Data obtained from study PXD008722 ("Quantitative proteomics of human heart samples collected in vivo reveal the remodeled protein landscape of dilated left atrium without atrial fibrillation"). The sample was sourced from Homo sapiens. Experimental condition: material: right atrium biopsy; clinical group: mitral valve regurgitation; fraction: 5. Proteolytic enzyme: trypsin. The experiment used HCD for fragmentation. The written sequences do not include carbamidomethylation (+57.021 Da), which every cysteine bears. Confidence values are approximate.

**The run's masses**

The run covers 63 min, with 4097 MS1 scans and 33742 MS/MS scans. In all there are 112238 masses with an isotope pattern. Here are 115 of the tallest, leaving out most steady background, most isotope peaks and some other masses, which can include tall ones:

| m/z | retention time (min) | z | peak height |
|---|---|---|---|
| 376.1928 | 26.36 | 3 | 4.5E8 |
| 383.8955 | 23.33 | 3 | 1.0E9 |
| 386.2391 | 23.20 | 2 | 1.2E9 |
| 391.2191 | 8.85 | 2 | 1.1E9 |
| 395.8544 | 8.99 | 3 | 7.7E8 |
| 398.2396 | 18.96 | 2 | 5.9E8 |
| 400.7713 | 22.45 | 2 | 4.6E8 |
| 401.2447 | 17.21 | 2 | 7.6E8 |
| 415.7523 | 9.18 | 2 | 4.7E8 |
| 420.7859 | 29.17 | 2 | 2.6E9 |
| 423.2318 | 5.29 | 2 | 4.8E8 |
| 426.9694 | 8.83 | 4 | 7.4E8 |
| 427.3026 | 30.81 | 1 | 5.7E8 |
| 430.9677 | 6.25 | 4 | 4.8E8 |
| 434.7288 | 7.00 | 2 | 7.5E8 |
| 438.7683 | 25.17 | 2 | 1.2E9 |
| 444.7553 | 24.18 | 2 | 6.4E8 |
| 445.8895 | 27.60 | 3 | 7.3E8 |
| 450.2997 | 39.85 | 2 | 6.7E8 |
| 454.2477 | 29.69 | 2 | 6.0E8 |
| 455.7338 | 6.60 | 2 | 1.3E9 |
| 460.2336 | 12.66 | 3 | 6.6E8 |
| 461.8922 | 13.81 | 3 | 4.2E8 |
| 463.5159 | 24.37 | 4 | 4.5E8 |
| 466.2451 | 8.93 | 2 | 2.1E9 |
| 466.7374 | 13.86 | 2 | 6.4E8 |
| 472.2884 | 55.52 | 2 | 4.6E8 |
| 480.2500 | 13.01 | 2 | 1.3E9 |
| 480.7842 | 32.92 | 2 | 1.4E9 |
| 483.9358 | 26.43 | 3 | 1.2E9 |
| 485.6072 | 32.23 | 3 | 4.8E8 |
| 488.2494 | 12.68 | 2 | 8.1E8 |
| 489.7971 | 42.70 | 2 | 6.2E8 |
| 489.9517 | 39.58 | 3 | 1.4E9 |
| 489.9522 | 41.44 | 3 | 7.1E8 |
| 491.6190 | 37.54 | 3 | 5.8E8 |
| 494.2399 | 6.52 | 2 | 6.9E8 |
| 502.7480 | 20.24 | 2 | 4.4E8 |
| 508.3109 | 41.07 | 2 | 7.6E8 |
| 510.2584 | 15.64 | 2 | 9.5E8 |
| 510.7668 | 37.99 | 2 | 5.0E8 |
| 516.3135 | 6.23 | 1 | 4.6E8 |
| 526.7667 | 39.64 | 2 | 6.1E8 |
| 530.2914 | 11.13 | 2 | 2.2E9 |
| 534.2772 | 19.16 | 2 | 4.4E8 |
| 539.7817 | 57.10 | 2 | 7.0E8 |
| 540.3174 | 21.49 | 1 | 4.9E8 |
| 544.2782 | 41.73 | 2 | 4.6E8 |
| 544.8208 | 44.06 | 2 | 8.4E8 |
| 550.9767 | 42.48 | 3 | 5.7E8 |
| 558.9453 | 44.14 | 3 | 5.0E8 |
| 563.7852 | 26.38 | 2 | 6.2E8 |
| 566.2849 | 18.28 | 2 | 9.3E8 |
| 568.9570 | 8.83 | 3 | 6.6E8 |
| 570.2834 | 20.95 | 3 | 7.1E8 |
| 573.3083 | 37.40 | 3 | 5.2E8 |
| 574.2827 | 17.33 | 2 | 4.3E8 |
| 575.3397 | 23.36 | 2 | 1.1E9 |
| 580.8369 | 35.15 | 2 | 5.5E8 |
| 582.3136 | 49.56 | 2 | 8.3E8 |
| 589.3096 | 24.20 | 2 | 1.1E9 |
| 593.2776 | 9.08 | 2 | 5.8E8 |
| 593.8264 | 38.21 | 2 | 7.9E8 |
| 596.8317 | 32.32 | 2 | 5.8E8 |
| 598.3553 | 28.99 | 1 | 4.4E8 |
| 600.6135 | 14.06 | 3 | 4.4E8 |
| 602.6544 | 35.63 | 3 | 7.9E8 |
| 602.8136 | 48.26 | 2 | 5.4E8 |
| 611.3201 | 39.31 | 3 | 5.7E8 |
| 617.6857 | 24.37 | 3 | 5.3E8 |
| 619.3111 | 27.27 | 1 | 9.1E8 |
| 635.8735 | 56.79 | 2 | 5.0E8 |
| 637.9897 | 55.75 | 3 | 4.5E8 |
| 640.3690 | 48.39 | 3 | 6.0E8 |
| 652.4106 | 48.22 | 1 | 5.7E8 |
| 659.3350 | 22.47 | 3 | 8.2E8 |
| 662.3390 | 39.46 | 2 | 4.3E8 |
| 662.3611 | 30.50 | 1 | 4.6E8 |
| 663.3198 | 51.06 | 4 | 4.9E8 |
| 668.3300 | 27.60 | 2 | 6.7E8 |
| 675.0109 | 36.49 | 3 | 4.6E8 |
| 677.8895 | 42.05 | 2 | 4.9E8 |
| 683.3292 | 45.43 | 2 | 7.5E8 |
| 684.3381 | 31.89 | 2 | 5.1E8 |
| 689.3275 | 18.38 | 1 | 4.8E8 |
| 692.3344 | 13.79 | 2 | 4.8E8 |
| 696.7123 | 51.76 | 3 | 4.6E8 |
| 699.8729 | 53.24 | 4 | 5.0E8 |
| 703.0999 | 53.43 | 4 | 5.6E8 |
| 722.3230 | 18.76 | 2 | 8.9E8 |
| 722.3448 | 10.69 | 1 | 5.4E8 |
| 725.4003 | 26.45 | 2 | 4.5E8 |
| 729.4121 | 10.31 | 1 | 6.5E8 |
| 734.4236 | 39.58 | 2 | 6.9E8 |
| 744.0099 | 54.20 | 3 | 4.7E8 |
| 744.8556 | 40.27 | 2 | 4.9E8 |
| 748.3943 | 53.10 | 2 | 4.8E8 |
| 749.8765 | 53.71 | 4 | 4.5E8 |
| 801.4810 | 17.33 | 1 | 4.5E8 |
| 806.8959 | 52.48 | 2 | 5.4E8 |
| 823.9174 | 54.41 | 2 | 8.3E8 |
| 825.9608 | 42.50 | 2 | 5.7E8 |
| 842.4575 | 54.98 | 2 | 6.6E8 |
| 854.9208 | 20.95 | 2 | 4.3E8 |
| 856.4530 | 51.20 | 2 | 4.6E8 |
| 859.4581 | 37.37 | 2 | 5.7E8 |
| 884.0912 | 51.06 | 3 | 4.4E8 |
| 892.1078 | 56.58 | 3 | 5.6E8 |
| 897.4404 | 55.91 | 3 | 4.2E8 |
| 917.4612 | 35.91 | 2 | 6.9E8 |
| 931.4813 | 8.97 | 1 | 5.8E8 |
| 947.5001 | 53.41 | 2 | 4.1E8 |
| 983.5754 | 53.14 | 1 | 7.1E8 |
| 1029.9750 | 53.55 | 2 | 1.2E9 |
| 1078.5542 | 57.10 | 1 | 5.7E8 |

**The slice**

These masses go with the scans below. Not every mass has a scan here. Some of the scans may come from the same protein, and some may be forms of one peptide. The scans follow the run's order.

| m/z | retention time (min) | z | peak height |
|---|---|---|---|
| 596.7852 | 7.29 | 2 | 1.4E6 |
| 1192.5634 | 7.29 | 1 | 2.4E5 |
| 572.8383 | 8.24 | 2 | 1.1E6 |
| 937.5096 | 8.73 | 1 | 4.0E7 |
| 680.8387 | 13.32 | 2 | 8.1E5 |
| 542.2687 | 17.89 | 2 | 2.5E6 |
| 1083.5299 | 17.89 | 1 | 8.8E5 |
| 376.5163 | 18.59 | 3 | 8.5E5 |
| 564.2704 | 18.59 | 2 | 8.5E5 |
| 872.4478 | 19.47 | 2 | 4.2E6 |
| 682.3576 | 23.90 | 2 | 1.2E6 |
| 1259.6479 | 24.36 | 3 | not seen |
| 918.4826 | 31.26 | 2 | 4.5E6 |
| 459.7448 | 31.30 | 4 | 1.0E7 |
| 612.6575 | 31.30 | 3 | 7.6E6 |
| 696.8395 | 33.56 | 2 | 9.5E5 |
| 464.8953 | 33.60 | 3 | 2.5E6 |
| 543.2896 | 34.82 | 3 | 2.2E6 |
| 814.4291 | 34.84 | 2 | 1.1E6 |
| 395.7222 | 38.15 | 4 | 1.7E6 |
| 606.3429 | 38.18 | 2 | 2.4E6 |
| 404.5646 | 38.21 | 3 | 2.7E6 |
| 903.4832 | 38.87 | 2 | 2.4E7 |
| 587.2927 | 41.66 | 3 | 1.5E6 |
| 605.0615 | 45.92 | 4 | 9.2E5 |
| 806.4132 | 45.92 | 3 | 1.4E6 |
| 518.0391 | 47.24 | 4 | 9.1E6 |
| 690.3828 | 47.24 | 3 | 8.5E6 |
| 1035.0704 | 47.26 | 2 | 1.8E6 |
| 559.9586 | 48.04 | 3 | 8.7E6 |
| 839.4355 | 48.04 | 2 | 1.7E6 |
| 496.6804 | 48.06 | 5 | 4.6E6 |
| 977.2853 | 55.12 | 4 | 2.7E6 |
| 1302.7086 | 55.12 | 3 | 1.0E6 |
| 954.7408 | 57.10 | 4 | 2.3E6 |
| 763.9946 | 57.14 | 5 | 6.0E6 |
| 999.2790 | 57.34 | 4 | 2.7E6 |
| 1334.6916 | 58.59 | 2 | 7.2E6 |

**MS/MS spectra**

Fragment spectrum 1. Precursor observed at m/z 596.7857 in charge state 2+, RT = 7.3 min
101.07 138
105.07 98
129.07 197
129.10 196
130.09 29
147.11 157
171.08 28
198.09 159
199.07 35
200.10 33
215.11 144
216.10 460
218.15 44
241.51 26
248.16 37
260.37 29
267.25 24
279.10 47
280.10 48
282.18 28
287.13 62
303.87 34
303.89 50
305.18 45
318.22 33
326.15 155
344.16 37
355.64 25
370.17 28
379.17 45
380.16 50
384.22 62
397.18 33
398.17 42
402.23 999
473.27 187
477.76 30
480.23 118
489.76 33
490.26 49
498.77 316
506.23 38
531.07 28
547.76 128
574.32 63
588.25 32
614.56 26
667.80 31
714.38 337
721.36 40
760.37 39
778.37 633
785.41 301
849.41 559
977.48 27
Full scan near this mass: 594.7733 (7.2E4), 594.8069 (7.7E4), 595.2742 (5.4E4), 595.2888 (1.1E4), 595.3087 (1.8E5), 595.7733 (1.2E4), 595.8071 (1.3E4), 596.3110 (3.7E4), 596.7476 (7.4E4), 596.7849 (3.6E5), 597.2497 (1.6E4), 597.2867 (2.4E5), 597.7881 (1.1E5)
Interpreted peaks: y4 (402.23), y8 (778.37), y9 (849.41), b3 (216.10), y8-64 (714.38), y9-64 (785.41), b2 (129.07), y1-18 (129.10), y5 (473.27), b3-18 (198.09), y1 (147.11), b4-18 (326.15), a2 (101.07), y10-18^2 (480.23), y6 (574.32), y4-18 (384.22), int. ASQ (287.13), y3 (305.18), b5-17 (398.17), y7 (721.36), y8-18 (760.37), b4 (344.16), y2 (248.16), b5-18 (397.18), int. QA (200.10), y1-17 (130.09), y10 (977.48)
Match: GASQAGM(+15.99)TAPGTK
ID confidence: very high, 99%
Other candidates: -
Source protein: Calponin-1 (CNN1, P51911)

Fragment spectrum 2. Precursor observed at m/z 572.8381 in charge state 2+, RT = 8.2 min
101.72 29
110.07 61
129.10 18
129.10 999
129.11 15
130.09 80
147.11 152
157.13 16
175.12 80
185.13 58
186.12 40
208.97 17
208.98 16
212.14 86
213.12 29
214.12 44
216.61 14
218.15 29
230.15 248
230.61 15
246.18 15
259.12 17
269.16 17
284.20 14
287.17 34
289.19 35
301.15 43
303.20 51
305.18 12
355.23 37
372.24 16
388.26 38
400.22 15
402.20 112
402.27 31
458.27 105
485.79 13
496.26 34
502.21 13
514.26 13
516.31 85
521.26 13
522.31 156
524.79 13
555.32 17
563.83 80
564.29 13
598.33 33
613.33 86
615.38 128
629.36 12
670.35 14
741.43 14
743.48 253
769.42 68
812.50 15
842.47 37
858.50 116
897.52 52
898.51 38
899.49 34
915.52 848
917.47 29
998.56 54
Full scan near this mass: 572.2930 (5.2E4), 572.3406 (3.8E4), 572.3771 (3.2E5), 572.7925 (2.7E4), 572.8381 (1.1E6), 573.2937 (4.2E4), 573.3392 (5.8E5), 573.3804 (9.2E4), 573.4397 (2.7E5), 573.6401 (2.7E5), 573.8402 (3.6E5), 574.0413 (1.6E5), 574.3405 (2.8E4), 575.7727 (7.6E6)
Interpreted peaks: y1-18 (129.10), y9 (915.52), y7 (743.48), b2 (230.15), y10^2 (522.31), y1 (147.11), y6 (615.38), y8 (858.50), b4 (402.20), y9^2 (458.27), b2-18 (212.14), y5 (516.31), y1-17 (130.09), prec-18^2 (563.83), b10 (998.56), y3 (303.20), int. VN (214.12), int. KGN(+0.98) (301.15), int. KG (186.12), b8 (842.47), b9 (899.49), b3 (287.17), y4 (402.27), b2-17 (213.12), b3-18 (269.16), y7^2 (372.24), y2 (246.18), int. GN(+0.98)KV (400.22), b6 (629.36)
Match: TKGN(+0.98)KVNVGVK
ID confidence: very high, 99%
Other candidates: -
Source protein: Calponin-1 (CNN1, P51911)

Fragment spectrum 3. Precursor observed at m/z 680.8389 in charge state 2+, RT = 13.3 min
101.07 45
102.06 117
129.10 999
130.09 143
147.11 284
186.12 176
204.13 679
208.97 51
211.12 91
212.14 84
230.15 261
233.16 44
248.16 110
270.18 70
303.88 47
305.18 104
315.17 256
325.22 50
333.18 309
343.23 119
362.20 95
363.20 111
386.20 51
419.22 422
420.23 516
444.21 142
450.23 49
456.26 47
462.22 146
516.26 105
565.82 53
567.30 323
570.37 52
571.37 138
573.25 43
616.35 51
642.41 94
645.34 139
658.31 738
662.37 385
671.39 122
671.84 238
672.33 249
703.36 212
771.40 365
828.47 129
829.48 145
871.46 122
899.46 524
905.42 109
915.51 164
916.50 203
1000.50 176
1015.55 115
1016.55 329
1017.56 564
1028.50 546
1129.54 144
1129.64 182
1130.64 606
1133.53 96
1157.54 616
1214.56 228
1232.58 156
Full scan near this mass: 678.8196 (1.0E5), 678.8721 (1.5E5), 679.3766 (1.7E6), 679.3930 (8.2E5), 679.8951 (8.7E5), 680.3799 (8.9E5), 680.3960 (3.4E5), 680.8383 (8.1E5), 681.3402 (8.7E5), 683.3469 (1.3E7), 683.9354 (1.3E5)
Interpreted peaks: y1-18 (129.10), b6 (658.31), y2 (204.13), b10 (1157.54), b9 (1028.50), b8 (899.46), b7 (771.40), y3 (333.18), y1 (147.11), y3-18 (315.17), prec-17^2 (672.33), prec-18^2 (671.84), b11 (1214.56), y6 (703.36), a9 (1000.50), y2-18 (186.12), y4 (462.22), y1-17 (130.09), y4-18 (444.21), a8 (871.46), E immonium (102.06), y8 (905.42), y10 (1133.53), b2-17 (211.12), b7^2 (386.20), b8^2 (450.23), b4 (456.26), Q immonium (101.07), y5-17 (573.25)
Match: AREVSDLQEEGK
ID confidence: very high, 99%
Other candidates: -
Source protein: Beta-parvin (PARVB, Q9HBI1)

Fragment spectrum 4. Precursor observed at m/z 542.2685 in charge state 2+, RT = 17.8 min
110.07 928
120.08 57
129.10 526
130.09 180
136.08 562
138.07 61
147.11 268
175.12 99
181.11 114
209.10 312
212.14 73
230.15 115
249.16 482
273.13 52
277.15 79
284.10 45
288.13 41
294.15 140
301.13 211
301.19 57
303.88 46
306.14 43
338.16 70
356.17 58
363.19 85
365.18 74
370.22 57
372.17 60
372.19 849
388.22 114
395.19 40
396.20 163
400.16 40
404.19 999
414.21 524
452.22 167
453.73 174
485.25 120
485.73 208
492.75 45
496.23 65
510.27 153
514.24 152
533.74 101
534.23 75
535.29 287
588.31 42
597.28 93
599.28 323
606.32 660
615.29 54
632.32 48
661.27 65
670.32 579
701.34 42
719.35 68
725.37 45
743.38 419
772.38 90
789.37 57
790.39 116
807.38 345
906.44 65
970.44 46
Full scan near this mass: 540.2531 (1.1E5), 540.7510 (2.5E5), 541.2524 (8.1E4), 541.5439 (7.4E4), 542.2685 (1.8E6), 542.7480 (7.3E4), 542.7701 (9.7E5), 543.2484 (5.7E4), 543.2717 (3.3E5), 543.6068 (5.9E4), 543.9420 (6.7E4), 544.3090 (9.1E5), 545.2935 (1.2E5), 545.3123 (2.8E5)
Interpreted peaks: y7^2 (404.19), H immonium (110.07), y7-64^2 (372.19), y6-64 (606.32), y6 (670.32), Y immonium (136.08), y1-18 (129.10), b3 (414.21), a2 (249.16), y7-64 (743.38), y7 (807.38), y5 (599.28), int. HA (209.10), y5-64 (535.29), y1 (147.11), int. YH (301.13), y8^2 (485.73), y1-17 (130.09), y8-64^2 (453.73), y4 (452.22), b3-18 (396.20), prec-64^2 (510.27), y2 (294.15), b4 (485.25), b7 (790.39), y2-64 (230.15), int. HA-28 (181.11), y4-64 (388.22), b7-18 (772.38), b2 (277.15), y3 (365.18), b6 (719.35), y8-64 (906.44), int. YHA (372.17), int. HAF (356.17), y3-64 (301.19), F immonium (120.08), y7-18 (789.37), int. YH-28 (273.13), b5 (632.32), y8 (970.44), int. AFS (306.14), b6-18 (701.34), int. AFS-18 (288.13), y7-18^2 (395.19)
Match: LYHAFSAM(+15.99)K
ID confidence: very high, 99%
Other candidates: -
Source protein: Plasma protease C1 inhibitor (SERPING1, P05155)

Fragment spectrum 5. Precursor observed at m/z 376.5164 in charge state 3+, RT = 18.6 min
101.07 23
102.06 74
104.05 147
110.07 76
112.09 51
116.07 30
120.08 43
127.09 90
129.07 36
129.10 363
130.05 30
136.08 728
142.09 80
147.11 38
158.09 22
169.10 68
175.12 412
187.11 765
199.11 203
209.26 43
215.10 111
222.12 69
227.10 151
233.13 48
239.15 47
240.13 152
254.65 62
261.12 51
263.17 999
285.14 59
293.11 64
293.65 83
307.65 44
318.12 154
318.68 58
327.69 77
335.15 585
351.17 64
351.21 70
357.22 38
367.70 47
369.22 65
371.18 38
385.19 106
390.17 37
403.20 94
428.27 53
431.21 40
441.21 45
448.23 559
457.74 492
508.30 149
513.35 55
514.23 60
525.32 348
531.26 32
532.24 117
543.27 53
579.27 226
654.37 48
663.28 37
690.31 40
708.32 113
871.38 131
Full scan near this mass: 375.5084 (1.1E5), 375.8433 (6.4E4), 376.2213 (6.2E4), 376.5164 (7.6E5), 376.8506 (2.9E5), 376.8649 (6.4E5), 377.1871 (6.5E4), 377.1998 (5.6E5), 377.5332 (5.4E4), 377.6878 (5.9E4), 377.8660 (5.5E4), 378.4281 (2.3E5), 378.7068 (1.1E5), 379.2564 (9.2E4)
Interpreted peaks: Y immonium (136.08), y2 (335.15), y3 (448.23), y1 (175.12), y4 (579.27), y2-17 (318.12), b2-17 (240.13), M immonium (104.05), y6 (871.38), b4-17 (532.24), y5 (708.32), b3-17 (403.20), E immonium (102.06), R-17 immonium (112.09), b2-18 (239.15), b2-18^2 (120.08), y5-18 (690.31), y3-17 (431.21), b5-17 (663.28), b4-18 (531.26), a1 (101.07), y1-17 (158.09)
Match: QKYEMLCR
ID confidence: very high, 99%
Other candidates: -
Source protein: Prolyl 4-hydroxylase subunit alpha-1 (P4HA1, P13674)

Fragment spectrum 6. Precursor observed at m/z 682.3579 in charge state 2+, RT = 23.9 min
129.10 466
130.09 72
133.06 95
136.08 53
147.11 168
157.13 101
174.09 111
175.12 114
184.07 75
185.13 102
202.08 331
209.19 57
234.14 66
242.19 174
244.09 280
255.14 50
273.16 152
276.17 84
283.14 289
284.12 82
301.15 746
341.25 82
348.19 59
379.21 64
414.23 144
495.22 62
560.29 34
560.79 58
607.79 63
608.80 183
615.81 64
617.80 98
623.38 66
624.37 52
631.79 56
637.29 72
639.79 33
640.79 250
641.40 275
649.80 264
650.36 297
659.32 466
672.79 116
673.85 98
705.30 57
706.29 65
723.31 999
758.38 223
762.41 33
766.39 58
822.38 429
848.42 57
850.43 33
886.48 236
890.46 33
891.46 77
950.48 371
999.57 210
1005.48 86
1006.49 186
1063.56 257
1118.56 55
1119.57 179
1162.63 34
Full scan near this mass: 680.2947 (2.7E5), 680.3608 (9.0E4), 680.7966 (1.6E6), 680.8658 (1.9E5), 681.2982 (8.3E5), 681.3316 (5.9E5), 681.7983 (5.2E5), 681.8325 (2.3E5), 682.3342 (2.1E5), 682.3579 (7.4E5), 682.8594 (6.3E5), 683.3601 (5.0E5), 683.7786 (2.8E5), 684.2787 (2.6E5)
Interpreted peaks: y6 (723.31), b3 (301.15), y1-18 (129.10), y6-64 (659.32), y7 (822.38), y8 (950.48), b2 (202.08), prec-64^2 (650.36), b3-18 (283.14), b6 (641.40), y9 (1063.56), y8-64 (886.48), y7-64 (758.38), y9-64 (999.57), int. IK (242.19), y1 (147.11), a3 (273.16), b4 (414.23), a2 (174.09), prec-17^2 (673.85), int. VIK (341.25), b3-17 (284.12), b2-18 (184.07), y1-17 (130.09), y2 (234.14), b6-18 (623.38), y6-17 (706.29), y4 (495.22), y3 (348.19), y6-18 (705.30), b6-17 (624.37), y10 (1162.63)
Match: NSVIKVPMM(+15.99)NSK
ID confidence: high, 95%
Other candidates: -
Source protein: Plasma protease C1 inhibitor (SERPING1, P05155)

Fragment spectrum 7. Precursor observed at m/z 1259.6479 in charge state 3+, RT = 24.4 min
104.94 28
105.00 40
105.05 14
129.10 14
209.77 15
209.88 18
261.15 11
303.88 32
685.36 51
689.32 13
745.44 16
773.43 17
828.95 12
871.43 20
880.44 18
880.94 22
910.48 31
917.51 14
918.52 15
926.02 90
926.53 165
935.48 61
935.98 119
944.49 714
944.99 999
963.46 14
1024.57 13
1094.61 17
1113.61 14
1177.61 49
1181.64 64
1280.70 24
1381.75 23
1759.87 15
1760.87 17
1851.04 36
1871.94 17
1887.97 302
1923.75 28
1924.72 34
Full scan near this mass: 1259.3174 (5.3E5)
Interpreted peaks: y8 (926.53), y6 (685.36), y17-17^2 (910.48), y1-18 (129.10), y2 (261.15)
Match: IYECNHVEKSVNHGSSVSPPQIISSTIKTHVSNK
ID confidence: very low, 35%
Other candidates: -

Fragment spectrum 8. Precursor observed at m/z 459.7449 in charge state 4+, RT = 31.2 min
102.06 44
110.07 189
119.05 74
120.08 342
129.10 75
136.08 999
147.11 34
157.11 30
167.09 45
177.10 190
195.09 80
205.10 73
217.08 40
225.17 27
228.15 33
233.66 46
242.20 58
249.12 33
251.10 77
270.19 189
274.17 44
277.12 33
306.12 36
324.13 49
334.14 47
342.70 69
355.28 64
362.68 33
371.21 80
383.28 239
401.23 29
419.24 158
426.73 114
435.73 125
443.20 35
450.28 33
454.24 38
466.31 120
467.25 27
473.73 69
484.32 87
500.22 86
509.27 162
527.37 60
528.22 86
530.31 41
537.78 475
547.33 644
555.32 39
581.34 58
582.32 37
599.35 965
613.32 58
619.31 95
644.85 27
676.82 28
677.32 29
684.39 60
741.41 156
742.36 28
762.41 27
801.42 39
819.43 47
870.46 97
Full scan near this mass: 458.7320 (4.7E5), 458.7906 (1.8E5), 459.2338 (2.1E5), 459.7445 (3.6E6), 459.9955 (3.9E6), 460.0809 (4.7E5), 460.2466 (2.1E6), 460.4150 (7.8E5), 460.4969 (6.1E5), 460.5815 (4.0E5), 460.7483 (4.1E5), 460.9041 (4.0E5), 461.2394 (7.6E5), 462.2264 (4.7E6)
Interpreted peaks: Y immonium (136.08), b5 (599.35), y4 (547.33), y9^2 (537.78), F immonium (120.08), b3 (383.28), int. GF-28 (177.10), b2 (270.19), H immonium (110.07), y8^2 (509.27), y6 (741.41), y7^2 (435.73), b4-18 (466.31), y7-18^2 (426.73), y7 (870.46), y10^2 (619.31), b4 (484.32), y6^2 (371.21), int. GH (195.09), y1-18 (129.10), int. GF (205.10), y5^2 (342.70), a3 (355.28), y5 (684.39), b5-18 (581.34), a2 (242.20), int. EGH (324.13), b7 (819.43), int. GFE (334.14), b4-18^2 (233.66), int. GH-28 (167.09), E immonium (102.06), y4^2 (274.17), y4-17 (530.31), int. TD (217.08), b7-18 (801.42), b5-17 (582.32), int. EGH-18 (306.12), y1 (147.11), int. FE (277.12), y3 (450.28), int. FE-28 (249.12), y11^2 isotope (677.32), int. PFR (401.23), y11^2 (676.82), b6 (762.41)
Match: RILTDYGFEGHPFRK
ID confidence: very high, 99%
Other candidates: -
Source protein: NADH dehydrogenase [ubiquinone] iron-sulfur protein 3, mitochondrial (NDUFS3, O75489)

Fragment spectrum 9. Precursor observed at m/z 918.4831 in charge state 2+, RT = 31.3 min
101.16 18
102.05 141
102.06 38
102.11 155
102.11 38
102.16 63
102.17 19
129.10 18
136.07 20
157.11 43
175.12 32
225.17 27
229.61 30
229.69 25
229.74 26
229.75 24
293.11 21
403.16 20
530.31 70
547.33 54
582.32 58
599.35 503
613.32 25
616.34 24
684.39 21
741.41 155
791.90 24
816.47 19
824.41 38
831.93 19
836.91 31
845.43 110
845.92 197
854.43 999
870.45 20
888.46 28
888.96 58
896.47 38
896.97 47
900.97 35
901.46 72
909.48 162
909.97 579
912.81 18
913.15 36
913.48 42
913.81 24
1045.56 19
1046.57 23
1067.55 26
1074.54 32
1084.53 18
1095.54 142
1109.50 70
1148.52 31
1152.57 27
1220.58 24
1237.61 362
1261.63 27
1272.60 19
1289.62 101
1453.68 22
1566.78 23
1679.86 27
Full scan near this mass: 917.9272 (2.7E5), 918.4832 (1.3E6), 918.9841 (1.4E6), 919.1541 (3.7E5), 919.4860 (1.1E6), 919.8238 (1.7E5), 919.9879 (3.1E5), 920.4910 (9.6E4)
The same neutral mass as scan 8, in a different charge state and at about the same time. The peaks in common include that scan's b5, y4, y5, y6 and y7.
Interpreted peaks: prec-17^2 (909.97), b5 (599.35), y10 (1237.61), b14^2 isotope (845.92), prec-18^2 (909.48), y6 (741.41), b9 (1095.54), b14^2 (845.43), b11 (1289.62), y4-17 (530.31), b5-17 (582.32), y4 (547.33), E immonium (102.06), y9 (1074.54), b14-17^2 (836.91), b10 (1152.57), a11 (1261.63), y14 (1679.86), a9 (1067.55), y10-17 (1220.58), y13 (1566.78), y12 (1453.68), y5 (684.39), y7 (870.45), Y immonium (136.07), b11-17 (1272.60), y1-18 (129.10)
Match: RILTDYGFEGHPFRK
ID confidence: very high, 98%
Other candidates: -
Source protein: NADH dehydrogenase [ubiquinone] iron-sulfur protein 3, mitochondrial (NDUFS3, O75489)

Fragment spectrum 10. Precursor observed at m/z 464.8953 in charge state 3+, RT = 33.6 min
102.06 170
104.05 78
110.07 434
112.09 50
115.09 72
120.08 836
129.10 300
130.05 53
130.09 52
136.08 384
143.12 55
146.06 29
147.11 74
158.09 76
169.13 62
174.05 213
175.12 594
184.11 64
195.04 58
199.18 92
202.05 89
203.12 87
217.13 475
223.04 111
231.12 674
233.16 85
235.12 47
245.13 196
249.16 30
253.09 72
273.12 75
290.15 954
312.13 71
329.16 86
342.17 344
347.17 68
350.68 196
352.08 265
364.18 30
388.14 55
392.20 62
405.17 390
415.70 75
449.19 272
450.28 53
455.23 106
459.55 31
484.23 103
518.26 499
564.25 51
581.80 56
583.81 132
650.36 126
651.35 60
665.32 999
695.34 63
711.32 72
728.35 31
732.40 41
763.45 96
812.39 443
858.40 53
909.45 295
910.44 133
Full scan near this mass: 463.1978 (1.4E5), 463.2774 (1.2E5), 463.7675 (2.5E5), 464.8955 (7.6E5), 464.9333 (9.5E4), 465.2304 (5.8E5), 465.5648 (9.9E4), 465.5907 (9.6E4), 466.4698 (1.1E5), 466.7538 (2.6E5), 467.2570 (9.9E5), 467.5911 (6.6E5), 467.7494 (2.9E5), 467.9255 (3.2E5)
Interpreted peaks: y5 (665.32), y2 (290.15), F immonium (120.08), y1 (175.12), y4 (518.26), int. PF-28 (217.13), y6 (812.39), H immonium (110.07), y3 (405.17), y7 (909.45), int. PF (245.13), y7^2 (455.23), b3 (484.23), b2-18 (329.16), y1-17 (158.09), y2-17 (273.12), b5-17 (711.32), b2 (347.17), int. PFF (392.20), y3-17 (388.14), b6-17 (858.40), b4-17 (564.25), R-17 immonium (112.09), int. HP (235.12), b5 (728.35)
Match: W(+31.99)KHPFFLDDR
ID confidence: high, 85%
Other candidates: -
Source protein: Acid ceramidase (ASAH1, Q13510)

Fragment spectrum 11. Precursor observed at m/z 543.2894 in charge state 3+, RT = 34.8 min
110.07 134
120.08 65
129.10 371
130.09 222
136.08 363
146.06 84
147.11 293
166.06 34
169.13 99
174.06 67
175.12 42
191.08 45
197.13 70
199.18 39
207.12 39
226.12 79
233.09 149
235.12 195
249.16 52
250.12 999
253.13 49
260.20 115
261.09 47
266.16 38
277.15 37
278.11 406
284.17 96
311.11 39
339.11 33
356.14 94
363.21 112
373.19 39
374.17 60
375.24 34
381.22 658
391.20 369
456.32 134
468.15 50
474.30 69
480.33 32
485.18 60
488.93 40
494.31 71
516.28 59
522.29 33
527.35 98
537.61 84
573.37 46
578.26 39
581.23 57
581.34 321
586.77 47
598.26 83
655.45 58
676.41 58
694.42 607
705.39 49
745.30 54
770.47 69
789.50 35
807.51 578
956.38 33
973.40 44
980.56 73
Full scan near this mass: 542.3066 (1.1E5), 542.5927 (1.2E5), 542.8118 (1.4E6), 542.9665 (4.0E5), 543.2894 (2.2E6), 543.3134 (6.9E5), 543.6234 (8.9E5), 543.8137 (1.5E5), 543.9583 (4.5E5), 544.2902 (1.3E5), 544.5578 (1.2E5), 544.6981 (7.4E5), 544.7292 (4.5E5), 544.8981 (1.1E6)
Interpreted peaks: y1-18 (129.10), y1 (147.11), y1-17 (130.09), H immonium (110.07), y4 (456.32), y2 (260.20), y5 (527.35), b2 (356.14), prec-17^3 (537.61), b4 (598.26), y7 (770.47), b3 (485.18), y6 (655.45), b5 (745.30), y12^2 (705.39), b9^2 (586.77), a1 (191.08), b7 (973.40), b9-17^2 (578.26)
Match: W(+31.99)HELM(+15.99)LDKAPVLK
ID confidence: high, 90%
Other candidates: -
Source protein: Acid ceramidase (ASAH1, Q13510)

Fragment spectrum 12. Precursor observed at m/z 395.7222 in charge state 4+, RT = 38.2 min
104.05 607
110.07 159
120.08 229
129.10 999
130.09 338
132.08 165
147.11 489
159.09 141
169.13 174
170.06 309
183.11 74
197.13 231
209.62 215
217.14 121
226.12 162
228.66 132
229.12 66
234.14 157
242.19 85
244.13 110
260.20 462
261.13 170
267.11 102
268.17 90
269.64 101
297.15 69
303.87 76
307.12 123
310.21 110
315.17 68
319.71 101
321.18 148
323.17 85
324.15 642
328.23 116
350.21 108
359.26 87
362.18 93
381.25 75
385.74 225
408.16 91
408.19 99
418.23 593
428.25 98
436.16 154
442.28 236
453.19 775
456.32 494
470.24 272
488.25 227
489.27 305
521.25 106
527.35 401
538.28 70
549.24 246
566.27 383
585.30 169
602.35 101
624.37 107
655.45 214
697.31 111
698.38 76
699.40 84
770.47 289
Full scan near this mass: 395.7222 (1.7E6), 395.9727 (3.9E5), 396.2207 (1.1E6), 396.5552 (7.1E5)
Relative to scan 11, the neutral mass is about 47.99 Da lighter. Recurring here: scan 11's y1, y2, y4, y5, y6 and y7. Shifted by that mass: that scan's b5 to 697.31.
Interpreted peaks: y1-18 (129.10), b3 (453.19), b2 (324.15), M immonium (104.05), y4 (456.32), y1 (147.11), y2 (260.20), y5 (527.35), b4 (566.27), y1-17 (130.09), y7 (770.47), y8^2 (442.28), int. PV (197.13), int. MLDK (488.25), y7^2 (385.74), y6 (655.45), int. PV-28 (169.13), H immonium (110.07), W immonium (159.09), y4^2 (228.66), y6^2 (328.23), b5 (697.31), int. DK (244.13), int. PVL (310.21), int. HE (267.11), y6-17^2 (319.71), int. LDKA (428.25), int. APV (268.17), y3 (359.26), y2-18 (242.19), int. APVL (381.25), a4 (538.28), int. DKA (315.17), int. LD (229.12)
Match: WHELMLDKAPVLK
ID confidence: very high, 99%
Other candidates: -
Source protein: Acid ceramidase (ASAH1, Q13510)

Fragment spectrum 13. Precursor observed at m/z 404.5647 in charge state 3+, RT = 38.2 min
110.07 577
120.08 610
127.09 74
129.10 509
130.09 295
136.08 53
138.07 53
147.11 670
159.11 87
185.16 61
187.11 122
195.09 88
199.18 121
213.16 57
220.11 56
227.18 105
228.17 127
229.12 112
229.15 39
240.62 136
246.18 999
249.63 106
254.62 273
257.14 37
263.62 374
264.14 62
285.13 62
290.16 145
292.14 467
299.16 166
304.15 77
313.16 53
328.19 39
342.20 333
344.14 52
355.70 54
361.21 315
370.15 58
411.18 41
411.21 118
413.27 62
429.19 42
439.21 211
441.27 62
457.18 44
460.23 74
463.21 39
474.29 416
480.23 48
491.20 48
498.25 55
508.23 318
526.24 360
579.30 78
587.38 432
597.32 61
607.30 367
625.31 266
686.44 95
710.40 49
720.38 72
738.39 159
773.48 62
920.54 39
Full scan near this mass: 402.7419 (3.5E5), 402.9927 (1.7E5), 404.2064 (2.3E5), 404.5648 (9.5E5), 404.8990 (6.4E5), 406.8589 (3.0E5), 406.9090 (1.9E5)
Interpreted peaks: y2 (246.18), y1 (147.11), F immonium (120.08), H immonium (110.07), y1-18 (129.10), b3 (292.14), y5 (587.38), y4 (474.29), b5^2 (263.62), b6-18 (607.30), b5 (526.24), int. LLD (342.20), b5-18 (508.23), y3 (361.21), y1-17 (130.09), b5-18^2 (254.62), b6 (625.31), b4 (439.21), b7 (738.39), y2-18 (228.17), int. SV (187.11), int. LL-28 (199.18), a4 (411.21), int. LD (229.12), int. LL (227.18), y6 (686.44), int. GH (195.09), int. SV-28 (159.11), b6-18^2 (304.15), a2 (127.09), b7-18 (720.38), int. SVLL (413.27), int. VLLD (441.27), a3 (264.14), y7 (773.48), int. HF (285.13), a6 (597.32), int. VL-28 (185.16), int. VL (213.16), b4^2 (220.11), a5 (498.25), b6^2 (313.16), a7 (710.40), int. GHFS (429.19), y8 (920.54), y2-17 (229.15), int. LDV (328.19), int. HF-28 (257.14)
Match: PGHFSVLLDVK
ID confidence: very high, 99%
Other candidates: -
Source protein: Heat shock protein beta-6 (HSPB6, O14558)

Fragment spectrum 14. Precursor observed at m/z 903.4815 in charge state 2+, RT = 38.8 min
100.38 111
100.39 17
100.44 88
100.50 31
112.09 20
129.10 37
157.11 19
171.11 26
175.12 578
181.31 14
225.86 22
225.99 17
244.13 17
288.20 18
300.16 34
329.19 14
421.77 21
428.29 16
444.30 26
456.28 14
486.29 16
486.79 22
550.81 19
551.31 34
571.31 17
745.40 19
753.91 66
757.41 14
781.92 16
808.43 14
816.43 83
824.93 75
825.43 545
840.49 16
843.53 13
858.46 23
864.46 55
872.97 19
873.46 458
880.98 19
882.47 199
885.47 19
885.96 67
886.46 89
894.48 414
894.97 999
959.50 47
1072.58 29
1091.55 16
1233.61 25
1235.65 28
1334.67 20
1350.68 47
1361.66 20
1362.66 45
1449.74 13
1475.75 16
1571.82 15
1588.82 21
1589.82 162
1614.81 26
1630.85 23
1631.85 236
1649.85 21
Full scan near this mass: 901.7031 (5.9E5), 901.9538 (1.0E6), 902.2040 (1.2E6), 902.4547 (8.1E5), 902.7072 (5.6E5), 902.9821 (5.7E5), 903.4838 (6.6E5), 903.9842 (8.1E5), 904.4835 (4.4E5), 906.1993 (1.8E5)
Interpreted peaks: prec-17^2 (894.97), y1 (175.12), prec-18^2 (894.48), b14 (1631.85), b14^2 (816.43), y8 (959.50), y11 (1350.68), y9 (1072.58), y10 (1235.65), b14-17 (1614.81), y7 (858.46), R-17 immonium (112.09), y1-18 (157.11), b5 (571.31), b2 (244.13), a4 (428.29), y13^2 (781.92), y6 (757.41), y3 (329.19), b4 (456.28), y12 (1449.74)
Match: KDLVDYITTHYKGPR
ID confidence: very high, 99%
Other candidates: -
Source protein: Mitochondrial-processing peptidase subunit beta (PMPCB, O75439)
Another precursor seems to contribute: VAELYEEELRELRR, 2+, precursor 902.98. Ions: b2 (171.11), b3 (300.16), y3 (444.30), b11 (1361.66), b13 (1630.85)

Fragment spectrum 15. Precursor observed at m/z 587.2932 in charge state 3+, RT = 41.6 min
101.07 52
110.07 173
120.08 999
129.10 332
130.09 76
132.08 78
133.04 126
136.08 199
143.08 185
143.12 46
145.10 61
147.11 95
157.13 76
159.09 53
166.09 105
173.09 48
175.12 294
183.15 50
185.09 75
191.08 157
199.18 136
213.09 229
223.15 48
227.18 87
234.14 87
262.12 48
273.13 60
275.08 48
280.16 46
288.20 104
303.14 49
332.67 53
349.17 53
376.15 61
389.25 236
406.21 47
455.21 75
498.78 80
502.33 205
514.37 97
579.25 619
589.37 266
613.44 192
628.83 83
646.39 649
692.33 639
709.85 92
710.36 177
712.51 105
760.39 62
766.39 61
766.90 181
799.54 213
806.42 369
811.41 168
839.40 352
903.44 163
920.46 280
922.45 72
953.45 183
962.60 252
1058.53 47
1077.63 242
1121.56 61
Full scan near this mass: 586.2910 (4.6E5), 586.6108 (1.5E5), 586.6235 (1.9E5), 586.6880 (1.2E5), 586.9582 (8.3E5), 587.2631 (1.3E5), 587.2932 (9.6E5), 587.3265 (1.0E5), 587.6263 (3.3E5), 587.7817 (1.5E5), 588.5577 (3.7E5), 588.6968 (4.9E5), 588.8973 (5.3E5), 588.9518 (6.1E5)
Interpreted peaks: F immonium (120.08), y6 (646.39), b6 (692.33), b5 (579.25), y7 (806.42), b7 (839.40), y1 (175.12), y8 (920.46), y5 (589.37), y3 (389.25), y4 (502.33), Y immonium (136.08), b8 (953.45), a7 (811.41), y8-17 (903.44), C(cam) immonium (133.04), y2 (288.20), b2-17 (303.14), int. NC (275.08), int. FN (262.12)
Match: YRSGDLFNCGSLTIR selected as M+1
ID confidence: very high, 99%
Other candidates: -
Source protein: 2-oxoisovalerate dehydrogenase subunit beta, mitochondrial (BCKDHB, P21953)

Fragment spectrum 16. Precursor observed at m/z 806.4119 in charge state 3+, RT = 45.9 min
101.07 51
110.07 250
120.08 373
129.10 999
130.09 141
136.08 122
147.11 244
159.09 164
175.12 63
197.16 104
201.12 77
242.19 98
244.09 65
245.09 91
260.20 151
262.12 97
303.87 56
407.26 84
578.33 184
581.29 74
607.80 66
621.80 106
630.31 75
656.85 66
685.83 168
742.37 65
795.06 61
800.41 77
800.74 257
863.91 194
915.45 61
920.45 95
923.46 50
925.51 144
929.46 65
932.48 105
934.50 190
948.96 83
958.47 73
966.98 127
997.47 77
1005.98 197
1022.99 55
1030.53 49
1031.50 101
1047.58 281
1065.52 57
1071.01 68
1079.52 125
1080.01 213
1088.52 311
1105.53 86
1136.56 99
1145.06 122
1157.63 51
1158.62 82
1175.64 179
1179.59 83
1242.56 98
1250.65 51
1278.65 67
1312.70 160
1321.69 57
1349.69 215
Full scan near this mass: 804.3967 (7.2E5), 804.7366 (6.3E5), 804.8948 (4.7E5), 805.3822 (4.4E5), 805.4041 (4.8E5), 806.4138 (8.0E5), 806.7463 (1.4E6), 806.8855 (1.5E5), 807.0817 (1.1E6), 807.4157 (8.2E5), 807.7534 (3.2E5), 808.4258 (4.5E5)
Interpreted peaks: y1-18 (129.10), F immonium (120.08), y18^2 (1088.52), y9 (1047.58), prec-17^3 (800.74), H immonium (110.07), y1 (147.11), y18-17^2 (1080.01), b17^2 (1005.98), b14^2 (863.91), y8 (934.50), y5 (578.33), y10 (1175.64), b11^2 (685.83), W immonium (159.09), y11 (1312.70), y2 (260.20), y1-17 (130.09), y16^2 (966.98), b18^2 (1079.52), y19^2 (1145.06), b10^2 (621.80), y17^2 (1031.50), y19-17^2 (1136.56), b2 (242.19), int. NF (262.12), b15^2 (920.45), b9 (1105.53), y3 (407.26), b16^2 (948.96), y10-17 (1158.62), b17-17^2 (997.47), prec-18^3 (800.41), y16-17^2 (958.47), b18-17^2 (1071.01), y11^2 (656.85), int. NE (244.09), b12^2 (742.37), b8 (915.45), y17-17^2 (1022.99), y10-18 (1157.63), Q immonium (101.07), y15^2 (923.46)
Match: KINESTQNW(+3.99)HQLENIGNFIK
ID confidence: high, 90%
Other candidates: -
Source protein: Calponin-1 (CNN1, P51911)

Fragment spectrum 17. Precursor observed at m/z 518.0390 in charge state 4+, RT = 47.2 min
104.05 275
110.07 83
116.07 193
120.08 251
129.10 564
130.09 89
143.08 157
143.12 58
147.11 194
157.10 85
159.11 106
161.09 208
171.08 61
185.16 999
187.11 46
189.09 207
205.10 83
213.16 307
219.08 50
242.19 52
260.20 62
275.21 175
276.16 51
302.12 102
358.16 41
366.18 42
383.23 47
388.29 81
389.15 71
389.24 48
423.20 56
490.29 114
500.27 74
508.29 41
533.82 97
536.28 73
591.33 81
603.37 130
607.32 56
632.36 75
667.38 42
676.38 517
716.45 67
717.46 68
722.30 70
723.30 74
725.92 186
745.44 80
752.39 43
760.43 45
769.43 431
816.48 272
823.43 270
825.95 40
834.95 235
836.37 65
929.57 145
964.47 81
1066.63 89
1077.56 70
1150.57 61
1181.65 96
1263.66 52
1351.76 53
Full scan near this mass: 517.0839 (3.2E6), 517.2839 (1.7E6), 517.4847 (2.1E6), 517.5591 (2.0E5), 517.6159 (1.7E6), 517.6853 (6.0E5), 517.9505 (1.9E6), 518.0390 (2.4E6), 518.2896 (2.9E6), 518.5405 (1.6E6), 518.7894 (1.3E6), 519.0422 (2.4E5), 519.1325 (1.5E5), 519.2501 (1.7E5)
Interpreted peaks: a2 (185.16), y1-18 (129.10), y12^2 (676.38), y14^2 (769.43), b2 (213.16), M immonium (104.05), y7 (816.48), y15^2 (834.95), int. ST-28 (161.09), int. ST (189.09), y1 (147.11), y13^2 (725.92), y2 (275.21), y8 (929.57), int. SV-28 (159.11), y9^2 (533.82), y10 (1181.65), y1-17 (130.09), y9 (1066.63), int. VG (157.10), H immonium (110.07), y10^2 (591.33), y3 (388.29), y6 (745.44), y5 (632.36), int. ST-18 (171.08), int. GIDH (423.20), y12 (1351.76), int. IK (242.19), int. MS (219.08), b4-18 (383.23), int. SV (187.11), y14-18^2 (760.43), y12-18^2 (667.38), int. IDH (366.18), int. LDE (358.16), y15-18^2 (825.95)
Match: VISTMSVGIDHLALDEIKK
ID confidence: very high, 99%
Other candidates: -
Source protein: Glyoxylate reductase/hydroxypyruvate reductase (GRHPR, Q9UBQ7)

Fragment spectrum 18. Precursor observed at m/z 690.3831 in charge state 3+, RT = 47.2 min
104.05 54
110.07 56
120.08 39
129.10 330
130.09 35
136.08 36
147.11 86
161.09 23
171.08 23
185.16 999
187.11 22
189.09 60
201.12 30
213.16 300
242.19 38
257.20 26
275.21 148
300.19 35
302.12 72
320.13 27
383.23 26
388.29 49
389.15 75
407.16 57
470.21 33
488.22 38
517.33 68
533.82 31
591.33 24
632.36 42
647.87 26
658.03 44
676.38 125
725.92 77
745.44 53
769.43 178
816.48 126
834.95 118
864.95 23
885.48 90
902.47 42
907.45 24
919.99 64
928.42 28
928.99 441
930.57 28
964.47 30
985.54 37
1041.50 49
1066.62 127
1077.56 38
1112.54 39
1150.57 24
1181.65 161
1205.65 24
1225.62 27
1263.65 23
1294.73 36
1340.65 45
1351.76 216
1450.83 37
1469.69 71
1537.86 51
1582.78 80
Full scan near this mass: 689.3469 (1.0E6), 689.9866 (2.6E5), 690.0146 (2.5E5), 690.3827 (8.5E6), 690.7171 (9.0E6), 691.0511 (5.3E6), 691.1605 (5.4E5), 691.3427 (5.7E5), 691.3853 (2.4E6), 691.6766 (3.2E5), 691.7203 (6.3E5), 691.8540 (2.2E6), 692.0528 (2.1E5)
The same neutral mass as scan 17, at another charge and at about the same time. Recurring here: that scan's y9^2, y10, y10^2, y12, y12^2, y13^2, y14^2 and y15^2.
Interpreted peaks: a2 (185.16), y17^2 (928.99), y1-18 (129.10), b2 (213.16), y12 (1351.76), y14^2 (769.43), y10 (1181.65), y2 (275.21), y9 (1066.62), y7 (816.48), y12^2 (676.38), y15^2 (834.95), y16^2 (885.48), y1 (147.11), y13^2 (725.92), int. STM-18 (302.12), y4 (517.33), y17-18^2 (919.99), int. ST (189.09), int. STMS (407.16), H immonium (110.07), M immonium (104.05), y6 (745.44), y14 (1537.86), y3 (388.29), y5 (632.36), int. IK (242.19), y18^2 (985.54), y13 (1450.83), y11 (1294.73), b3 (300.19), y1-17 (130.09), y9^2 (533.82), int. IS (201.12), int. STM (320.13), y11^2 (647.87), y2-18 (257.20), b4-18 (383.23), y10^2 (591.33), int. ST-18 (171.08), int. ST-28 (161.09), int. SV (187.11)
Match: VISTMSVGIDHLALDEIKK
ID confidence: very high, 99%
Other candidates: -
Source protein: Glyoxylate reductase/hydroxypyruvate reductase (GRHPR, Q9UBQ7)

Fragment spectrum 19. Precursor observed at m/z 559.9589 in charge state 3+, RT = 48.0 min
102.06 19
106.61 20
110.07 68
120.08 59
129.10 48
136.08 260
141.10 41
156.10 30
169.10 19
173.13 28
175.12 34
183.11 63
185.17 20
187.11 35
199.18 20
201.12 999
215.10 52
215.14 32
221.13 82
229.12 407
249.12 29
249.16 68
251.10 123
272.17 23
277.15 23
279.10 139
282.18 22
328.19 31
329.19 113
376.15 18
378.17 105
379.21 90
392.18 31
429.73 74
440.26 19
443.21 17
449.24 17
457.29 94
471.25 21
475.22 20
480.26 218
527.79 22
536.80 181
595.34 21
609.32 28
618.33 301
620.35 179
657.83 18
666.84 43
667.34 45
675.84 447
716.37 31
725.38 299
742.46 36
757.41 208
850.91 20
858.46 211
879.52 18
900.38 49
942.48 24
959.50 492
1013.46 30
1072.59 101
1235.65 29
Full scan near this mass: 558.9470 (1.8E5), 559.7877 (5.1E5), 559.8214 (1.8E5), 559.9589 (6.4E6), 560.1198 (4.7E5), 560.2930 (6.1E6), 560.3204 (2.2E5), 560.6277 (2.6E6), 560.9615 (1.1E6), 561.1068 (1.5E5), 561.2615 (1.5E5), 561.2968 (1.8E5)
Against scan 14, this peptide measures about 128.09 Da lighter. Shared peaks include that scan's y1, y3, y6, y7, y8, y9 and y10. Moved by the same mass: scan 14's b4 to 328.19 (b3 here), b5 to 443.21 (b4 here).
Interpreted peaks: a2 (201.12), y8 (959.50), y11^2 (675.84), b2 (229.12), y10^2 (618.33), y12^2 (725.38), Y immonium (136.08), y8^2 (480.26), y7 (858.46), y6 (757.41), y9^2 (536.80), y5 (620.35), int. DY (279.10), int. DY-28 (251.10), y3 (329.19), int. VDY (378.17), y9 (1072.59), y4 (457.29), y6^2 (379.21), y7^2 (429.73), int. YI-28 (249.16), H immonium (110.07), int. VD (215.10), y11-17^2 (667.34), int. VD-28 (187.11), y1 (175.12), int. IT (215.14), b3 (328.19), int. DYI (392.18), y12-18^2 (716.37), y10 (1235.65), y10-18^2 (609.32), y8-17 (942.48), int. YI (277.15), y2 (272.17), y9-18^2 (527.79), y8-18^2 (471.25), y4-17 (440.26), b4 (443.21)
Match: DLVDYITTHYKGPR
ID confidence: very high, 99%
Other candidates: -
Source protein: Mitochondrial-processing peptidase subunit beta (PMPCB, O75439)

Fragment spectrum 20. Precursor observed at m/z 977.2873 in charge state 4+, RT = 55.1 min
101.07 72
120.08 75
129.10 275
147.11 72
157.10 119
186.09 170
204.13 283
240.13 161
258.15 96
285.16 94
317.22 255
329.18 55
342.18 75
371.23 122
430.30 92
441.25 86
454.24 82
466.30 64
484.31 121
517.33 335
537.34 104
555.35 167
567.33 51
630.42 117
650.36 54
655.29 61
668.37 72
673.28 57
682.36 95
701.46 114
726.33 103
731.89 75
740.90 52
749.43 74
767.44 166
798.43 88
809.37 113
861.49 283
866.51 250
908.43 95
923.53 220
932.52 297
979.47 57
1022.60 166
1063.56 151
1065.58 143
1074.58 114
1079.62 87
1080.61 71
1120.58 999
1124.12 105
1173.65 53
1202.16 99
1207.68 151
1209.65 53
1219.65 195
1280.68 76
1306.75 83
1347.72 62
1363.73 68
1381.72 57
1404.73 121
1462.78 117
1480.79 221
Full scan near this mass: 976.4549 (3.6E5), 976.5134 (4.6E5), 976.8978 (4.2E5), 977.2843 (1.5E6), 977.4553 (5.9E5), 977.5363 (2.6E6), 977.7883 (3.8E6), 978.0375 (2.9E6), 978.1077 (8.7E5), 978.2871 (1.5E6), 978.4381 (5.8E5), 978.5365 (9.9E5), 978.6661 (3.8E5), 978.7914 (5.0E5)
Interpreted peaks: y11 (1120.58), y5 (517.33), y9 (932.52), y8 (861.49), y2 (204.13), y1-18 (129.10), y3 (317.22), b14 (1480.79), y12 (1219.65), int. GQ (186.09), b5 (555.35), b2-18 (240.13), y10 (1063.56), b20-18^2 (1065.58), b3 (371.23), y14 (1404.73), b4 (484.31), int. VG (157.10), b14-18 (1462.78), y6 (630.42), y7 (701.46), b20^2 (1074.58), b21^2 (1124.12), b5-18 (537.34), b23^2 (1202.16), b2 (258.15), b13-18^2 (682.36), int. VGQ (285.16), y4 (430.30), int. PNNK (454.24), b12 (1280.68), int. GVGQ (342.18), b14-18^2 (731.89), int. PNNKIT (668.37), y1 (147.11), Q immonium (101.07), b4-18 (466.30), y13 (1347.72), int. PVAEEE (655.29), b13 (1381.72), b22^2 (1173.65), b11 (1209.65), b14^2 (740.90), int. PNNKI (567.33)
Match: EKLIAPVAEEEATVPNNKITVVGVGQVGMACAISILGK
ID confidence: very high, 99%
Other candidates: -
Source protein: L-lactate dehydrogenase B chain (LDHB, P07195)

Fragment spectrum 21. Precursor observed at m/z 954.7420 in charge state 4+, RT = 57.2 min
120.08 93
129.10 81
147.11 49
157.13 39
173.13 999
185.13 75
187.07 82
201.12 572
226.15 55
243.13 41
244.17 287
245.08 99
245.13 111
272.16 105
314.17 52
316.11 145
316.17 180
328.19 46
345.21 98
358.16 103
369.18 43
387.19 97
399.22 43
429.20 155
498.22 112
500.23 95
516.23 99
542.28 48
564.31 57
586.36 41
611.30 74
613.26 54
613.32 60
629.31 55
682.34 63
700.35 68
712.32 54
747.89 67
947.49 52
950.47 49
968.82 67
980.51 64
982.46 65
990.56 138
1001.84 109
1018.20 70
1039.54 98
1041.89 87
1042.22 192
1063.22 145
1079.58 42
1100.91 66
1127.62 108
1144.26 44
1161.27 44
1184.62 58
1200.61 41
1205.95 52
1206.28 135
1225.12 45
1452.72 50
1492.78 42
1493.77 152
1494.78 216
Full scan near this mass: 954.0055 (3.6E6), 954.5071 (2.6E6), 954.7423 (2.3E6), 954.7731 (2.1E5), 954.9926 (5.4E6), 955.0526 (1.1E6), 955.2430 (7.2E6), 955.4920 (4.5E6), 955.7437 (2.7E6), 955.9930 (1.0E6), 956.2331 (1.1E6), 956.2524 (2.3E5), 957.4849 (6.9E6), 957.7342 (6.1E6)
Interpreted peaks: a2 (173.13), b2 (201.12), y2 (244.17), int. LADE (429.20), y28^3 (1063.22), int. ADE (316.11), y9 (990.56), y32^3 isotope (1206.28), b5-18 (498.22), y26^3 (1001.84), y10 (1127.62), b3 (272.16), int. DEL (358.16), b5 (516.23), int. DE (245.08), y27^3 (1039.54), y3 (345.21), b4 (387.19), F immonium (120.08), int. AD (187.07), y1-18 (129.10), int. LA (185.13), b6-18 (611.30), b7 (700.35), y25^3 (968.82), y29^3 (1100.91), y17^2 (982.46), b7-18 (682.34), y10^2 (564.31), y2-18 (226.15), b6 (629.31), int. ELA (314.17), y32^3 (1205.95), y25^2 (1452.72), y1 (147.11), y17-64^2 (950.47), y3-17 (328.19), int. ALVD (399.22), b4-18 (369.18), int. EL (243.13), y5 (586.36), int. LA-28 (157.13)
Match: SLADELALVDVLEDKLKGEM(+15.99)M(+15.99)DLQHGSLFLQTPK
ID confidence: high, 90%
Other candidates: -
Source protein: L-lactate dehydrogenase B chain (LDHB, P07195)

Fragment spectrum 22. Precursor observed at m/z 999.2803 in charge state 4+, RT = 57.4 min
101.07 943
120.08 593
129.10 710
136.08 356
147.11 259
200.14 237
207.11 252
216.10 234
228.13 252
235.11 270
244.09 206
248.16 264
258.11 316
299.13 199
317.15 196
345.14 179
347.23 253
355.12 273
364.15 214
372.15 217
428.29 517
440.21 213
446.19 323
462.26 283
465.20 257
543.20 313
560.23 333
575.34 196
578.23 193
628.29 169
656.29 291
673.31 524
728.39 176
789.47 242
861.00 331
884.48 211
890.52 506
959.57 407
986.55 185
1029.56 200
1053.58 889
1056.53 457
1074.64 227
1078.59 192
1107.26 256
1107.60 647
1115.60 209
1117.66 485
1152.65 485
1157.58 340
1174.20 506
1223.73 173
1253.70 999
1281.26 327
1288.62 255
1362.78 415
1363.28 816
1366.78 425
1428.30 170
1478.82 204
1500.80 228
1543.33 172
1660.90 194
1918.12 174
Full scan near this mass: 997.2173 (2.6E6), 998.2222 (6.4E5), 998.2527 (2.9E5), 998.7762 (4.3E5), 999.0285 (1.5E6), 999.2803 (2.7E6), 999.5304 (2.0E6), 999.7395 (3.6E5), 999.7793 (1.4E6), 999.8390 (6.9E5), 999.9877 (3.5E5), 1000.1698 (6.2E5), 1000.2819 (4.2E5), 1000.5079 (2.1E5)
Interpreted peaks: y11 (1253.70), Q immonium (101.07), y9 (1053.58), y24^2 isotope (1363.28), y1-18 (129.10), y29^3 isotope (1107.60), F immonium (120.08), b6 (673.31), y8 (890.52), y21^2 (1174.20), y20^2 (1117.66), y10 (1152.65), y12 (1366.78), y24^2 (1362.78), y17^2 (959.57), Y immonium (136.08), b5 (560.23), b4 (446.19), int. QE (258.11), b5-17 (543.20), b6-17 (656.29), y4 (462.26), int. SF (235.11), y2 (248.16), y1 (147.11), int. SFET (465.20), y29^3 (1107.26), y3 (347.23), int. NI (228.13), int. SF-28 (207.11), y7 (789.47), int. NI-28 (200.14), int. SQ (216.10), int. QEN (372.15), int. SFE (364.15), int. EN (244.09), y26^2 (1478.82), b3-18 (299.13), y5 (575.34), b3 (317.15), int. SQE (345.14), y17 (1918.12), y22^2 (1223.73), y27^2 (1543.33), y25^2 (1428.30)
Match: TSQENISFETMYDVLSTKPVLNKLTVYTTLIDVTK selected as M+2
ID confidence: very high, 99%
Other candidates: -
Source protein: Acid ceramidase (ASAH1, Q13510)

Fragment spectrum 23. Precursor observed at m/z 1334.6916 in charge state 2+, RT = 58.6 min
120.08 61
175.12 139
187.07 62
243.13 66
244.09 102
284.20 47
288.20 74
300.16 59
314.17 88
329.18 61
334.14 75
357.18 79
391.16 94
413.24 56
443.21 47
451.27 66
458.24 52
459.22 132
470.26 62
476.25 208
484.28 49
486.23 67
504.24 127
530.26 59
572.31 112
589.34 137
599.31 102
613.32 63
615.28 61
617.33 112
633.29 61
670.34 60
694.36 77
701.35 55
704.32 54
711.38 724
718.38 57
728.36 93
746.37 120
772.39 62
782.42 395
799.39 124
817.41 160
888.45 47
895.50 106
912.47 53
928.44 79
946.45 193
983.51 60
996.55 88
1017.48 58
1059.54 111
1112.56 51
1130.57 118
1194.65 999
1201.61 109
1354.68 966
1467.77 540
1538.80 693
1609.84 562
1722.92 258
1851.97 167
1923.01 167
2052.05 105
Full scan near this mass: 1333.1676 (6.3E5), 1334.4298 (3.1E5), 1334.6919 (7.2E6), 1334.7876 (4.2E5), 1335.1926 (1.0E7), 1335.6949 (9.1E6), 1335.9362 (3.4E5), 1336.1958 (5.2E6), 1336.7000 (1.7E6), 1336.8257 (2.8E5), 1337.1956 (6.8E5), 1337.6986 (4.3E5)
Interpreted peaks: y10 (1194.65), y11 (1354.68), y5 (711.38), y13 (1538.80), y14 (1609.84), y12 (1467.77), y6 (782.42), y15 (1722.92), a5 (476.25), b9 (946.45), y17 (1923.01), y16 (1851.97), b8 (817.41), y1 (175.12), a6 (589.34), b5 (504.24), b8-18 (799.39), b7 (746.37), b11 (1130.57), b6 (617.33), b10 (1059.54), b12 (1201.61), y7 (895.50), y18 (2052.05), b6-18 (599.31), int. GEG (244.09), b4 (391.16), b7-18 (728.36), int. LEA (314.17), y8 (996.55), int. GEGL (357.18), b9-18 (928.44), y5-17 (694.36), b3 (334.14), y2 (288.20), b5-18 (486.23), y3 (451.27), int. LE (243.13), int. GE (187.07), F immonium (120.08), int. EGL (300.16), a7 (718.38), int. EGLL (413.24), b11-18 (1112.56), int. PTTLA (484.28), int. GLL (284.20), int. LEAE (443.21)
Match: FGEGLLEAELAALCPTTLAPYYLR
ID confidence: very high, 99%
Other candidates: -
Source protein: Heat shock protein beta-6 (HSPB6, O14558)

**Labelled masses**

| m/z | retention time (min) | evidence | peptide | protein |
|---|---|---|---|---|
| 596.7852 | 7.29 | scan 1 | GASQAGM(+15.99)TAPGTK | CNN1 |
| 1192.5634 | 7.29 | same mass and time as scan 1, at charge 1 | GASQAGM(+15.99)TAPGTK | CNN1 |
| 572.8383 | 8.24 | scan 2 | TKGN(+0.98)KVNVGVK | CNN1 |
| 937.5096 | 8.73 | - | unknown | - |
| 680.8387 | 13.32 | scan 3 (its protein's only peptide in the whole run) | AREVSDLQEEGK | PARVB (rests on one peptide) |
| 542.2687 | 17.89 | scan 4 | LYHAFSAM(+15.99)K | SERPING1 |
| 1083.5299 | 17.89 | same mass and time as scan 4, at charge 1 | LYHAFSAM(+15.99)K | SERPING1 |
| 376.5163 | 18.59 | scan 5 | QKYEMLCR | P4HA1 |
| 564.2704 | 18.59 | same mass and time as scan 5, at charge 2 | QKYEMLCR | P4HA1 |
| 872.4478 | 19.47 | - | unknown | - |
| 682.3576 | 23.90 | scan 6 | NSVIKVPMM(+15.99)NSK | SERPING1 |
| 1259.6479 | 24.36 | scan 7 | IYECNHVEKSVNHGSSVSPPQIISSTIKTHVSNK (only a guess) | - |
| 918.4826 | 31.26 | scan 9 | RILTDYGFEGHPFRK | NDUFS3 |
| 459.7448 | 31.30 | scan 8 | RILTDYGFEGHPFRK | NDUFS3 |
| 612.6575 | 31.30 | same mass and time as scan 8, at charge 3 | RILTDYGFEGHPFRK | NDUFS3 |
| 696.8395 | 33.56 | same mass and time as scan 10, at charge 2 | W(+31.99)KHPFFLDDR | ASAH1 |
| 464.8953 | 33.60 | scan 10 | W(+31.99)KHPFFLDDR | ASAH1 |
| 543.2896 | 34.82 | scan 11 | W(+31.99)HELM(+15.99)LDKAPVLK | ASAH1 |
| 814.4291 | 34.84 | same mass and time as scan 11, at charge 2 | W(+31.99)HELM(+15.99)LDKAPVLK | ASAH1 |
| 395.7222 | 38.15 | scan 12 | WHELMLDKAPVLK | ASAH1 |
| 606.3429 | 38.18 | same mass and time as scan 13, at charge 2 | PGHFSVLLDVK | HSPB6 |
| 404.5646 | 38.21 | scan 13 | PGHFSVLLDVK | HSPB6 |
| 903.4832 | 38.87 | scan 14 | KDLVDYITTHYKGPR | PMPCB |
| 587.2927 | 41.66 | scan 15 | YRSGDLFNCGSLTIR selected as M+1 | BCKDHB |
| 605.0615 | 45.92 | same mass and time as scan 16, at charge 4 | KINESTQNW(+3.99)HQLENIGNFIK | CNN1 |
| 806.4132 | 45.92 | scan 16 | KINESTQNW(+3.99)HQLENIGNFIK | CNN1 |
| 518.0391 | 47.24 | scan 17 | VISTMSVGIDHLALDEIKK | GRHPR |
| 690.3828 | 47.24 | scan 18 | VISTMSVGIDHLALDEIKK | GRHPR |
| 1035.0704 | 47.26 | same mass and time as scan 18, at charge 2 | VISTMSVGIDHLALDEIKK | GRHPR |
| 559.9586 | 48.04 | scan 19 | DLVDYITTHYKGPR | PMPCB |
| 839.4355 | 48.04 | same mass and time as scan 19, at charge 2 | DLVDYITTHYKGPR | PMPCB |
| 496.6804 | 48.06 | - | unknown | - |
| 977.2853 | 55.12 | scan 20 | EKLIAPVAEEEATVPNNKITVVGVGQVGMACAISILGK | LDHB |
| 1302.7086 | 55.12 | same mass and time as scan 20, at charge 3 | EKLIAPVAEEEATVPNNKITVVGVGQVGMACAISILGK | LDHB |
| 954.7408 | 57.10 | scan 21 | SLADELALVDVLEDKLKGEM(+15.99)M(+15.99)DLQHGSLFLQTPK | LDHB |
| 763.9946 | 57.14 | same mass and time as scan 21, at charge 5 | SLADELALVDVLEDKLKGEM(+15.99)M(+15.99)DLQHGSLFLQTPK | LDHB |
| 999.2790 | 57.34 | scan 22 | TSQENISFETMYDVLSTKPVLNKLTVYTTLIDVTK selected as M+2 | ASAH1 |
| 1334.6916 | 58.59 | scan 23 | FGEGLLEAELAALCPTTLAPYYLR | HSPB6 |

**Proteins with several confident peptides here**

- Scans 1, 2 and 16: 3 peptides of Calponin-1 (CNN1, P51911). These scans cover residues 74-93, 133-143 and 213-225 of its 297 residues.
- Scans 4 and 6: 2 peptides of Plasma protease C1 inhibitor (SERPING1, P05155). These scans cover residues 153-161 and 317-328 of its 500 residues.
- Scans 10, 11, 12 and 22: 3 peptides of Acid ceramidase (ASAH1, Q13510). These scans cover residues 62-74, 324-333 and 344-378 of its 395 residues.
- Scans 13 and 23: 2 peptides of Heat shock protein beta-6 (HSPB6, O14558). These scans cover residues 33-56 and 71-81 of its 160 residues.
- Scans 14 and 19: 2 peptides of Mitochondrial-processing peptidase subunit beta (PMPCB, O75439). These scans cover residues 224-238 of its 489 residues.
- Scans 20 and 21: 2 peptides of L-lactate dehydrogenase B chain (LDHB, P07195). These scans cover residues 6-77 of its 334 residues.